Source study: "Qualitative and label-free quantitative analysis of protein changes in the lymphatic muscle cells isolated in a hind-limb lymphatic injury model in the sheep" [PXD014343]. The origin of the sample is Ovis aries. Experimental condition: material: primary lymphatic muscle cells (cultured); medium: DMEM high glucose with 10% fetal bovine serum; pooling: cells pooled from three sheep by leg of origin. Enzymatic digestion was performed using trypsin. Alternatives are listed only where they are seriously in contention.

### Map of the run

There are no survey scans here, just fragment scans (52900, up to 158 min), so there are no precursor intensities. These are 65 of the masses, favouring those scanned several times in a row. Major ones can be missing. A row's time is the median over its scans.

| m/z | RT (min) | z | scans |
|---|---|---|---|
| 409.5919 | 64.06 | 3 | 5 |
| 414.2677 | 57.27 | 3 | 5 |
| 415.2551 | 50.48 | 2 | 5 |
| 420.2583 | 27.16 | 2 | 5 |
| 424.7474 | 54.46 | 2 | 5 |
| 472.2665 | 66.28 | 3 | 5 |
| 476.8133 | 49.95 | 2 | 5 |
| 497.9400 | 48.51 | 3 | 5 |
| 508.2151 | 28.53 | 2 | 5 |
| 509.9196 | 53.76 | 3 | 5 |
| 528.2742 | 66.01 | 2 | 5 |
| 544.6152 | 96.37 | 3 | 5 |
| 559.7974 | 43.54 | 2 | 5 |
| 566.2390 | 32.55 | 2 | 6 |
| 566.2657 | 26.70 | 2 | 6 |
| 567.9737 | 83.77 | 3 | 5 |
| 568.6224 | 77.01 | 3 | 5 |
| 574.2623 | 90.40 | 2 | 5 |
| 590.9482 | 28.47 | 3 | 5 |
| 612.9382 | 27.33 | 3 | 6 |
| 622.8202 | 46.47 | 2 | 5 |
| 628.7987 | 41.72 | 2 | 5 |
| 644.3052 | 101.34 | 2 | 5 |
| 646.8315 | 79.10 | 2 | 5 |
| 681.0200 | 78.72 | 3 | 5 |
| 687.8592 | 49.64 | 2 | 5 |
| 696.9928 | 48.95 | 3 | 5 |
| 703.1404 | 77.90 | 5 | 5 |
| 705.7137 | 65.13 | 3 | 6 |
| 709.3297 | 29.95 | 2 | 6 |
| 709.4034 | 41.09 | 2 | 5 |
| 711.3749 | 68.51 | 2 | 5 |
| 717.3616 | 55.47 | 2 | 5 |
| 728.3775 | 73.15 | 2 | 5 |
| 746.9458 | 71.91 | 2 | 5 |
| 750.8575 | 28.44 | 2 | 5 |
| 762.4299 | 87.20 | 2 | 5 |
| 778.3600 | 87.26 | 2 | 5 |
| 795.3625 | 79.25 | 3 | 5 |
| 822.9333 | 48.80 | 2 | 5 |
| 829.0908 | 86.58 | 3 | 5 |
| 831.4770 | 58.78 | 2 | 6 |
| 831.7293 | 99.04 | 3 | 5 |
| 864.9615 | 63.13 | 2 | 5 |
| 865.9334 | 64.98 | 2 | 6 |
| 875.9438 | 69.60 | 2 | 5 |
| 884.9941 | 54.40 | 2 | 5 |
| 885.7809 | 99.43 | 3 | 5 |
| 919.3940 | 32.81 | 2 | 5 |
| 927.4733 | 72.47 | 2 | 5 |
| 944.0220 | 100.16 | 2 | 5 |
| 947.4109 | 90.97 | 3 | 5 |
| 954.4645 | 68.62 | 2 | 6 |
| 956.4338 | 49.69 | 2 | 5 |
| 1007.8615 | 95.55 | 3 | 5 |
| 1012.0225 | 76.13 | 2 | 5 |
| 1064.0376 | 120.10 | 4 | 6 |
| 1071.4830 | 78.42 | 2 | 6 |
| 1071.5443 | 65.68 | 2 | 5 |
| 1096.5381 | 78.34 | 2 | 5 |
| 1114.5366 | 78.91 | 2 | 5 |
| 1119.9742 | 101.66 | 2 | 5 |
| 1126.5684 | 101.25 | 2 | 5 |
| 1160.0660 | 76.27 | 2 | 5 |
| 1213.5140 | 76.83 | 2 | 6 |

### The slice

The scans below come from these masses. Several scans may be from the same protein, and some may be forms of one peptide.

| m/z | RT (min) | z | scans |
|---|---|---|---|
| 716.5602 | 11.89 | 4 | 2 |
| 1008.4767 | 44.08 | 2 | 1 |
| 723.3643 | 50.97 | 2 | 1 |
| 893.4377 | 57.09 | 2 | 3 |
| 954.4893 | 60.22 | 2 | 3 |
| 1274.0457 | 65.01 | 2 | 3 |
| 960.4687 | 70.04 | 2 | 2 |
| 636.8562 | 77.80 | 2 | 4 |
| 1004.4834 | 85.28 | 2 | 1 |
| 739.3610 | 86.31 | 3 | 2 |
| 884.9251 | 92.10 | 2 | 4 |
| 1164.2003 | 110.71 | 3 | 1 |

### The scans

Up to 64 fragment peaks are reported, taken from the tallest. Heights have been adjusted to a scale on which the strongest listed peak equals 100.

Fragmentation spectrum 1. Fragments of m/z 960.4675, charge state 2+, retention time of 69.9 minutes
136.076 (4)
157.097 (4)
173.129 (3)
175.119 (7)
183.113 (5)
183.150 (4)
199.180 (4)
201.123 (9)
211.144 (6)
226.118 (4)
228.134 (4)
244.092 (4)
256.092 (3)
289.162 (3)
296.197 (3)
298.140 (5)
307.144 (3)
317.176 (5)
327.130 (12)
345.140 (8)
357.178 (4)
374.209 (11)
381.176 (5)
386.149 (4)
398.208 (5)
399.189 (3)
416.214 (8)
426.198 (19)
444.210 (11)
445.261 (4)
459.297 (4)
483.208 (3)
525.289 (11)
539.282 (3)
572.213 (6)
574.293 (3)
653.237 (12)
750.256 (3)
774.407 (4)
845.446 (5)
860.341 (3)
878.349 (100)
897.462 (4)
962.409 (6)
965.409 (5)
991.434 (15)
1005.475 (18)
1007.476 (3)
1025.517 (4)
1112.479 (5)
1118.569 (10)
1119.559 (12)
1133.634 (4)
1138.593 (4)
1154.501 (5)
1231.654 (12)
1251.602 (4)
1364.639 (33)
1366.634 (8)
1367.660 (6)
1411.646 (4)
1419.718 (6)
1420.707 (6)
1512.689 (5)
Best match: GVESQGMLLC(cam)ASLEGVNR, 90%
Ions assigned: 1005.475 -> y_9; 1231.654 -> y_11; 1118.569 -> y_10; 175.119 -> y_1; 1419.718 -> y_13; 845.446 -> y_8; 897.462 -> b_9-H2O; 774.407 -> y_7; 157.097 -> b_2; 289.162 -> y_2; 574.293 -> y_5

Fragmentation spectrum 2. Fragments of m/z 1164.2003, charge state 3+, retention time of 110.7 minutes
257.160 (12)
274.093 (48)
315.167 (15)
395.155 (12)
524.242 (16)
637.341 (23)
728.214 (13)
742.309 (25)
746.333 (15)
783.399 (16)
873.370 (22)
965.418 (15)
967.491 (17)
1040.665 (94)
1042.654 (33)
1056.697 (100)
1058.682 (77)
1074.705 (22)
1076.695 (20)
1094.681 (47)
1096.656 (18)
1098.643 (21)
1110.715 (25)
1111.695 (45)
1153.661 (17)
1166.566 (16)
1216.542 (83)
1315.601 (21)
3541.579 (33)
Best match: no confident match

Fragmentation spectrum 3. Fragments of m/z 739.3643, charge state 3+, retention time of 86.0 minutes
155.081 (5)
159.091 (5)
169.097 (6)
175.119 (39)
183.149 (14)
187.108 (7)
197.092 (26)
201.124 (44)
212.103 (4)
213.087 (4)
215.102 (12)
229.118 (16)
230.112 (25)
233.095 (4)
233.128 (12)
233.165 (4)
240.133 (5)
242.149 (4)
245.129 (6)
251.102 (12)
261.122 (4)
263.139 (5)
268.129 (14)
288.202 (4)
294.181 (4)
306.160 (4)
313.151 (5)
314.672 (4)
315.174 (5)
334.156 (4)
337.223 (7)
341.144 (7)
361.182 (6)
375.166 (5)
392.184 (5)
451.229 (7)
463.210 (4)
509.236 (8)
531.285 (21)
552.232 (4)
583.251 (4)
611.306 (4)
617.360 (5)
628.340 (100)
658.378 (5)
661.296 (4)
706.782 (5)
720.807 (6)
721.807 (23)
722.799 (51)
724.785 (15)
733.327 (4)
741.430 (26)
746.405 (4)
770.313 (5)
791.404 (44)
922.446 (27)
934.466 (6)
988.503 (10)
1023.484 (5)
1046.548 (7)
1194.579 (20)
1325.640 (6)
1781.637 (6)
Best match: DLYANTVLSGGTTMYPGIADR as its M+1 isotope, 90%
Ions assigned: 628.340 -> y_6; 201.124 -> a_2; 791.404 -> y_7; 175.119 -> y_1; 922.446 -> y_8; 531.285 -> y_5; 229.118 -> b_2; 233.128 -> int. YP-CO; 361.182 -> y_3; 1325.640 -> y_13; 1023.484 -> y_9; 392.184 -> b_3; 315.174 -> y_6++ M+1; 155.081 -> int. PG; 463.210 -> b_4; 661.296 -> b_6-NH3; 233.095 -> int. TM; 611.306 -> y_6-NH3; 306.160 -> y_6-NH3++; 314.672 -> y_6++; 242.149 -> int. GIA; 261.122 -> int. YP

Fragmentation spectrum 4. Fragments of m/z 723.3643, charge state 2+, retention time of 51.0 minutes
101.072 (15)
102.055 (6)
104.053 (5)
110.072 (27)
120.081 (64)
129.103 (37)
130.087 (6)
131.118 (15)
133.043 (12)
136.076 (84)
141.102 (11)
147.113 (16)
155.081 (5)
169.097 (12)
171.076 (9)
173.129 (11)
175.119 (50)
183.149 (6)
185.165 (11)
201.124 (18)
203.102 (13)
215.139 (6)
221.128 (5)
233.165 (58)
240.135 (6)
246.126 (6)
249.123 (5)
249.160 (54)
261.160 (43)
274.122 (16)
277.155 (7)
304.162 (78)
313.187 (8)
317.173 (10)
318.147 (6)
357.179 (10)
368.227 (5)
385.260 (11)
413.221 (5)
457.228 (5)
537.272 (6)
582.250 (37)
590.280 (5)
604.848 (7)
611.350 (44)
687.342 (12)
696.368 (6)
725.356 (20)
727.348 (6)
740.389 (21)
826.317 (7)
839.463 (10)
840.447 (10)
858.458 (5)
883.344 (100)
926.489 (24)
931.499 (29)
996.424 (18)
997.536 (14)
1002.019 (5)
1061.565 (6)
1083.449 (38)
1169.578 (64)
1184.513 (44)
Best match: YLGDASVEPEPLR, 99%
Ions assigned: 136.076 -> imm. Y; 1169.578 -> y_11; 249.160 -> a_2; 175.119 -> y_1; 611.350 -> y_5; 926.489 -> y_8; 740.389 -> y_6; 997.536 -> y_9; 385.260 -> y_3; 357.179 -> int. LGDA; 839.463 -> y_7; 277.155 -> b_2; 102.055 -> imm. E; 368.227 -> y_3-NH3
Probably co-isolated: IFTSIGEDYDER, charge 2, m/z 722.83; its peaks: 261.160 -> b_2; 304.162 -> y_2; 582.250 -> y_4; 826.317 -> y_6; 883.344 -> y_7; 996.424 -> y_8; 1184.513 -> y_10

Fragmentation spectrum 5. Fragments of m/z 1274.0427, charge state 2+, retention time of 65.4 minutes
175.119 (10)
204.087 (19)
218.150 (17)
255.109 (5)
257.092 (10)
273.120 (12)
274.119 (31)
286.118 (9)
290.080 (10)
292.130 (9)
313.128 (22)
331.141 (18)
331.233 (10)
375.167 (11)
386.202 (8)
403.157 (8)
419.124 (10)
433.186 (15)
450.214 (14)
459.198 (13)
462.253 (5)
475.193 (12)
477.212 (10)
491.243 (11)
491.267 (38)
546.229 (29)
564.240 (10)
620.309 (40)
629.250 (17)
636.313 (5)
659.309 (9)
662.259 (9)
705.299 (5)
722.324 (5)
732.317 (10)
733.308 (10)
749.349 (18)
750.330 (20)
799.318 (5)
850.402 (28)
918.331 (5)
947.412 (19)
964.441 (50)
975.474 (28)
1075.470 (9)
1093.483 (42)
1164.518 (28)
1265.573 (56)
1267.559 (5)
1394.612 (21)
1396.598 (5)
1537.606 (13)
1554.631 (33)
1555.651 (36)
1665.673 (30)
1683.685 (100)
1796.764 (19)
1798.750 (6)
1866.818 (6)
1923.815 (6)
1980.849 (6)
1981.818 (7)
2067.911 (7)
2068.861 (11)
Best match: none found
Part of the spectrum fits: WSGFSGGAIEC(cam)ETAENTEEC(cam)IAK, charge 2, m/z 1273.54; its peaks: 218.150 -> y_2; 274.119 -> b_2; 331.141 -> b_3; 331.233 -> y_3; 491.267 -> y_4; 620.309 -> y_5; 749.349 -> y_6; 850.402 -> y_7; 964.441 -> y_8; 1093.483 -> y_9; 1164.518 -> y_10; 1265.573 -> y_11; 1394.612 -> y_12; 1554.631 -> y_13; 1683.685 -> y_14; 1796.764 -> y_15

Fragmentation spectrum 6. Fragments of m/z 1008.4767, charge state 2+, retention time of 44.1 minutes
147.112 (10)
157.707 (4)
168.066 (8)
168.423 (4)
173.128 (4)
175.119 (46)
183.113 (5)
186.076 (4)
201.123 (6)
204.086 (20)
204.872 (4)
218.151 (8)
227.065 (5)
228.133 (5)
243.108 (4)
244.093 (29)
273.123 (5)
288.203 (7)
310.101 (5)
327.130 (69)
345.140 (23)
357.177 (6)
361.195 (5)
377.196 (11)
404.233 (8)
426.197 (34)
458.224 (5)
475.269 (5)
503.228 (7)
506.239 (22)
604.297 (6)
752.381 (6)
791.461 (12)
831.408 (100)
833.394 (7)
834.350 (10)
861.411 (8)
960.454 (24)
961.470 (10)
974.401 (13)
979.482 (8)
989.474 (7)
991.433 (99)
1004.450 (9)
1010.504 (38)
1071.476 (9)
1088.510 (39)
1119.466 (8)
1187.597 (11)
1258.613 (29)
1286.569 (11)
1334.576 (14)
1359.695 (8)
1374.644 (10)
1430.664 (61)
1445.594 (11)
Best match: VASGGGGVGDAVQEPTTGNWR as its M+1 isotope, 90%
Ions assigned: 831.408 -> y_7; 1430.664 -> y_13; 175.119 -> y_1; 1088.510 -> y_9; 1258.613 -> y_11; 244.093 -> int. GDA; 960.454 -> y_8; 1071.476 -> y_9-NH3; 357.177 -> int. VQE; 361.195 -> y_2

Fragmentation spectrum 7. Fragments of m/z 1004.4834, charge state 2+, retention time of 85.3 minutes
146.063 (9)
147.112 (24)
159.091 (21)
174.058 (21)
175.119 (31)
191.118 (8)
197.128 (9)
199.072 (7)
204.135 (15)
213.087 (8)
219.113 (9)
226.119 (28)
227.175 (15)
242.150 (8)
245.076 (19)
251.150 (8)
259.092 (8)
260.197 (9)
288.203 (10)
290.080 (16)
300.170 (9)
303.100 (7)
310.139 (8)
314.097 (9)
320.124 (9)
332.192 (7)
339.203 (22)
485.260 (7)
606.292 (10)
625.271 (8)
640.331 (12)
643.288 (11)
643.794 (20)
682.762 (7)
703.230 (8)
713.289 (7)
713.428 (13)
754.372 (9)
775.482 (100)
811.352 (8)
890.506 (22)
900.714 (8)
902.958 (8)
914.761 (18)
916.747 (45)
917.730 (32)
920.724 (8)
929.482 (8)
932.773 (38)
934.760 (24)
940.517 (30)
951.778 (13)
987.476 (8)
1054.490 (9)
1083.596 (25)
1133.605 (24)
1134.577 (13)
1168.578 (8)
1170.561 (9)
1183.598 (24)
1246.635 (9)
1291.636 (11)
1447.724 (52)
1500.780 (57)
Best match: AFC(cam)EPGNVENN(deam)GVLAFIR, 90%
Ions assigned: 775.482 -> y_7; 1500.780 -> y_14; 175.119 -> y_1; 890.506 -> y_8; 288.203 -> y_2; 219.113 -> b_2; 191.118 -> a_2

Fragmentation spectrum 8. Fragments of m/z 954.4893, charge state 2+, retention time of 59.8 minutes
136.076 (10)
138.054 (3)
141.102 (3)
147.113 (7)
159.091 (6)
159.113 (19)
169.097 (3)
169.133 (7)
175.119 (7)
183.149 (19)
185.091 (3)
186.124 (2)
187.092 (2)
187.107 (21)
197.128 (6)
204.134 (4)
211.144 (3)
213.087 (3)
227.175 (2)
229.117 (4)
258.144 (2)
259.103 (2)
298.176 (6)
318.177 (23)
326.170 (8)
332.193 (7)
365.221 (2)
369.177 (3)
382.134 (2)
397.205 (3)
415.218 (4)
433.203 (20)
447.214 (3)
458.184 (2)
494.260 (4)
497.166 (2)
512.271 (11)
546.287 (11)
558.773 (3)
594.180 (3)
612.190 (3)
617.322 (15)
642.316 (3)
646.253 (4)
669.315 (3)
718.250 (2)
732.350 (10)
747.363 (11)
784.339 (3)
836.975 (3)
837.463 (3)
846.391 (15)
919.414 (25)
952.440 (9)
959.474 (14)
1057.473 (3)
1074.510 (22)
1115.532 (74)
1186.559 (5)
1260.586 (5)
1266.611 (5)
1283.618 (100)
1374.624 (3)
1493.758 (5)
Best match: SVIDPIPAPVGDSNVDGGAK, 98%
Ions assigned: 1283.618 -> y_14; 1115.532 -> y_12; 919.414 -> y_10; 187.107 -> b_2; 183.149 -> int. PI-CO; 159.113 -> a_2; 747.363 -> y_8; 512.271 -> b_5; 546.287 -> y_6; 326.170 -> int. IDP; 332.193 -> y_4; 147.113 -> y_1; 169.133 -> int. PV-CO; 197.128 -> int. PV; 1493.758 -> y_16; 1186.559 -> y_13; 494.260 -> b_5-H2O; 415.218 -> b_4; 229.117 -> int. ID; 169.097 -> b_2-H2O; 211.144 -> int. PI; 213.087 -> int. DP; 397.205 -> b_4-H2O; 642.316 -> y_14++; 369.177 -> int. PVGD; 185.091 -> int. DP-CO; 447.214 -> y_5; 258.144 -> y_3-NH3; 365.221 -> int. PAPV

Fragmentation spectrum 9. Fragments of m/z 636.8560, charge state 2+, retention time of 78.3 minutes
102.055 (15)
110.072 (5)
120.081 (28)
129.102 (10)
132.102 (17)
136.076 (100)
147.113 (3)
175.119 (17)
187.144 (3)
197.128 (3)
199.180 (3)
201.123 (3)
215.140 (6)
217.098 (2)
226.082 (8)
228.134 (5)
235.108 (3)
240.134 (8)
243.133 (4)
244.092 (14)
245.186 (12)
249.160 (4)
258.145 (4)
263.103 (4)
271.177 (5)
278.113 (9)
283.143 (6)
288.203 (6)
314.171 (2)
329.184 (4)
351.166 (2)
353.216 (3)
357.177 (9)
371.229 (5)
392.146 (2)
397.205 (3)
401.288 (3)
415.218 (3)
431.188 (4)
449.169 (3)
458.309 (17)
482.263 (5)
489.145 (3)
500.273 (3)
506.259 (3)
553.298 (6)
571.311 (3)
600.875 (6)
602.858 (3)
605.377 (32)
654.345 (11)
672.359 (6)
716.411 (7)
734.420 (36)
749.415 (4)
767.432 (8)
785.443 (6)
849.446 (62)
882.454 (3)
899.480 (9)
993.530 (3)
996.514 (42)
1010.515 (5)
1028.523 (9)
Best match: EKLEATINELI, 99%
Ions assigned: 132.102 -> y_1; 102.055 -> a_1; 245.186 -> y_2; 654.345 -> b_6-H2O; 899.480 -> b_8; 1028.523 -> b_9; 357.177 -> int. INE; 767.432 -> b_7-H2O; 240.134 -> b_2-H2O; 553.298 -> b_5-H2O; 672.359 -> b_6; 785.443 -> b_7; 1010.515 -> b_9-H2O; 371.229 -> b_3; 482.263 -> b_4-H2O; 258.145 -> b_2; 329.184 -> int. TIN; 353.216 -> b_3-H2O; 500.273 -> b_4; 571.311 -> b_5; 506.259 -> b_9-NH3++; 882.454 -> b_8-NH3; 415.218 -> int. LEAT; 314.171 -> int. LEA
Probably co-isolated: GGYFDEFGIIR, charge 2, m/z 637.31; its peaks: 175.119 -> y_1; 278.113 -> b_3; 288.203 -> y_2; 401.288 -> y_3; 458.309 -> y_4; 605.377 -> y_5; 734.420 -> y_6; 849.446 -> y_7; 996.514 -> y_8

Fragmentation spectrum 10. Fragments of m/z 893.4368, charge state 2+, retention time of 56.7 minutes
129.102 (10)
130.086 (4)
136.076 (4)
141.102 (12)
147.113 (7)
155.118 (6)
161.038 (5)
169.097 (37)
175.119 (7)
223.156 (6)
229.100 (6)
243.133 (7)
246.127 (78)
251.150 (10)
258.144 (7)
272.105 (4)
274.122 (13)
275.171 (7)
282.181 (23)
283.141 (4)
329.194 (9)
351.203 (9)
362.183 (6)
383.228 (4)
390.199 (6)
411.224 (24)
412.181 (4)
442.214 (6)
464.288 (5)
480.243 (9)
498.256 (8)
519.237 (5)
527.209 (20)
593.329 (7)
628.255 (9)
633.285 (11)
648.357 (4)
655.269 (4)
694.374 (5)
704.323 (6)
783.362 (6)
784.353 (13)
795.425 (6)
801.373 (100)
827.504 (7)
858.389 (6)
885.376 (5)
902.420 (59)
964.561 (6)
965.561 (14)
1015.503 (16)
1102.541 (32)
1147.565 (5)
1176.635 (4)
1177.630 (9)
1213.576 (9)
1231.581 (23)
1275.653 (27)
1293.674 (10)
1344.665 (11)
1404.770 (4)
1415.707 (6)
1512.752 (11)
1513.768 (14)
Best match: C(cam)IPALESITPANEDQK, 99%
Ions assigned: 801.373 -> y_7; 246.127 -> a_2; 902.420 -> y_8; 169.097 -> int. PA; 1102.541 -> y_10; 411.224 -> int. PALE; 282.181 -> int. IPA; 1231.581 -> y_11; 527.209 -> int. PANED; 1015.503 -> y_9; 1513.768 -> y_14 M+1; 274.122 -> b_2; 784.353 -> y_7-NH3; 141.102 -> int. PA-CO; 1344.665 -> y_12; 1512.752 -> y_14; 633.285 -> y_5; 129.102 -> y_1-H2O; 1213.576 -> y_11-H2O; 498.256 -> int. PALES; 258.144 -> y_2-NH3; 275.171 -> y_2; 147.113 -> y_1; 243.133 -> int. LE; 783.362 -> y_7-H2O; 442.214 -> b_4; 1415.707 -> y_13; 390.199 -> y_3; 704.323 -> y_6; 519.237 -> y_4; 412.181 -> int. PANE; 130.086 -> y_1-NH3; 283.141 -> int. PAN; 655.269 -> int. PANEDQ; 383.228 -> int. ITPA

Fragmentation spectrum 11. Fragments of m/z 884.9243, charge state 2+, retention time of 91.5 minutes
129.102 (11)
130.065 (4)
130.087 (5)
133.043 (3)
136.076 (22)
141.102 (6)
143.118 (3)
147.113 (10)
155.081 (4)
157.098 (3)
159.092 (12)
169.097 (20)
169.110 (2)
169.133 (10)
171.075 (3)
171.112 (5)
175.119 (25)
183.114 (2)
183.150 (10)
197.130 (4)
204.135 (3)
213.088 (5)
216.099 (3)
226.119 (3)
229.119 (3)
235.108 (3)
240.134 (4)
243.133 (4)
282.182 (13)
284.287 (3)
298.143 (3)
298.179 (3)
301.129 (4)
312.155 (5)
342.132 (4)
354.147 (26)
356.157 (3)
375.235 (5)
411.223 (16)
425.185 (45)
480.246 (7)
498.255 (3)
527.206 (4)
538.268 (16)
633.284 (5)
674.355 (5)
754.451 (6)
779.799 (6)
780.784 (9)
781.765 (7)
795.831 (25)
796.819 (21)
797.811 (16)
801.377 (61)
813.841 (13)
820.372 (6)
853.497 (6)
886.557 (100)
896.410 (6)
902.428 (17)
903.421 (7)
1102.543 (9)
Compared with scan 10, this peptide measures about 17.02 Da lighter. The peaks in common include scan 10's y_1, y_5, y_7, y_8 and y_10. Moved by the same mass: scan 10's b_4 to 425.185.
Best match: C(pyrocam)IPALESITPANEDQK, 70%
Ions assigned: 801.377 -> y_7; 425.185 -> b_4; 354.147 -> b_3; 902.428 -> y_8; 538.268 -> b_5; 411.223 -> int. PALE; 282.182 -> int. IPA; 129.102 -> y_1-H2O; 147.113 -> y_1; 1102.543 -> y_10; 633.284 -> y_5; 130.087 -> y_1-NH3; 527.206 -> int. PANED; 498.255 -> int. PALES

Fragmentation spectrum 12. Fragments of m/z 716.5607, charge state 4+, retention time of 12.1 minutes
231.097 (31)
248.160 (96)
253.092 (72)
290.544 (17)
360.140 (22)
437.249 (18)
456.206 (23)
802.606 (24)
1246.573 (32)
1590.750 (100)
Best match: DHSETESQTEEPTEQEKEEEKDTK, 60%
Ions assigned: 1590.750 -> y_13; 248.160 -> y_2; 253.092 -> b_2; 1246.573 -> y_10-NH3; 231.097 -> int. ET; 456.206 -> int. PTEQ; 360.140 -> int. ETE

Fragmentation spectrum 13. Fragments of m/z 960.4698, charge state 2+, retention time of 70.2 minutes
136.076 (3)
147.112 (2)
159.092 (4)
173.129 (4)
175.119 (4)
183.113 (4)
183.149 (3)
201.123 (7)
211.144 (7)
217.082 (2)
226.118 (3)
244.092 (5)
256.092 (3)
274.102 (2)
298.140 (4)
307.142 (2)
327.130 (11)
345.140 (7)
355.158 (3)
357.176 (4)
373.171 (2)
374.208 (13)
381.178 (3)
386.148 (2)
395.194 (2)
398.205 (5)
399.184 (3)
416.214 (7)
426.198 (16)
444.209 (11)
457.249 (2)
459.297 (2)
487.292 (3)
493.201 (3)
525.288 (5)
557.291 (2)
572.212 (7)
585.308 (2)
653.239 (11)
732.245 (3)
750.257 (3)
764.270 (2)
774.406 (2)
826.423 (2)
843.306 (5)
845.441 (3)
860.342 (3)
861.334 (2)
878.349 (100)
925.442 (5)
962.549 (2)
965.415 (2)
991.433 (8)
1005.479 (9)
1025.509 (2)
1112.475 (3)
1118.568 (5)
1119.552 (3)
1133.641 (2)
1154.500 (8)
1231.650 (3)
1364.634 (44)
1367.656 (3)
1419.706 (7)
The same precursor as scan 1 and at about the same time. Shared peaks include that scan's y_1, y_7, y_8, y_9, y_10, y_11 and y_13.
Best match: GVESQGMLLC(cam)ASLEGVNR, 90%
Ions assigned: 1005.479 -> y_9; 1419.706 -> y_13; 1118.568 -> y_10; 175.119 -> y_1; 355.158 -> b_4-H2O; 845.441 -> y_8; 1231.650 -> y_11; 373.171 -> b_4; 774.406 -> y_7
Probably co-isolated: AGDTVIPLYIPQC(cam)GEC(cam)K, charge 2, m/z 960.96; its peaks: 147.112 -> y_1; 244.092 -> b_3; 307.142 -> y_2; 345.140 -> b_4; 444.209 -> b_5; 557.291 -> b_6; 653.239 -> y_5; 878.349 -> y_7; 991.433 -> y_8; 1154.500 -> y_9; 1364.634 -> y_11

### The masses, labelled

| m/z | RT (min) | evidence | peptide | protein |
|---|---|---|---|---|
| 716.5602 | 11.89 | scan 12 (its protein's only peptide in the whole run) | DHSETESQTEEPTEQEKEEEKDTK (uncertain) | Optineurin (A0A836A766), if the peptide is right (rests on one peptide) |
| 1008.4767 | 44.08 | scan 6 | VASGGGGVGDAVQEPTTGNWR as its M+1 isotope | DNM1L |
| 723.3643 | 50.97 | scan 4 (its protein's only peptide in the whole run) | YLGDASVEPEPLR | NADH dehydrogenase [ubiquinone] 1 beta subcomplex subunit 7 (A0A8N7XJH2) (rests on one peptide) |
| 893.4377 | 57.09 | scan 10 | C(cam)IPALESITPANEDQK | HSPD1 |
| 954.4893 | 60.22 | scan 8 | SVIDPIPAPVGDSNVDGGAK | non-specific serine/threonine protein kinase (A0A836AQB9) |
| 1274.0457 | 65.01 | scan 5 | unknown | - |
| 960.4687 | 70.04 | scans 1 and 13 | GVESQGMLLC(cam)ASLEGVNR | Tyrosine--tRNA ligase (A0A836AGY1) |
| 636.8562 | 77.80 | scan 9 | EKLEATINELI | TXN |
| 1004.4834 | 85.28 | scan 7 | AFC(cam)EPGNVENN(deam)GVLAFIR | Tyrosine--tRNA ligase (A0A836AGY1) |
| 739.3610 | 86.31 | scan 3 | DLYANTVLSGGTTMYPGIADR as its M+1 isotope | ACTB |
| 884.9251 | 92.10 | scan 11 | C(pyrocam)IPALESITPANEDQK (uncertain) | HSPD1, if the peptide is right |
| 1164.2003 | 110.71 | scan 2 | unknown | - |

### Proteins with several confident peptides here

- Scans 1, 7 and 13: 2 peptides of Tyrosine--tRNA ligase (JEQ12_009969, A0A836AGY1). These scans cover residues 248-265 and 433-450 of its 528 residues.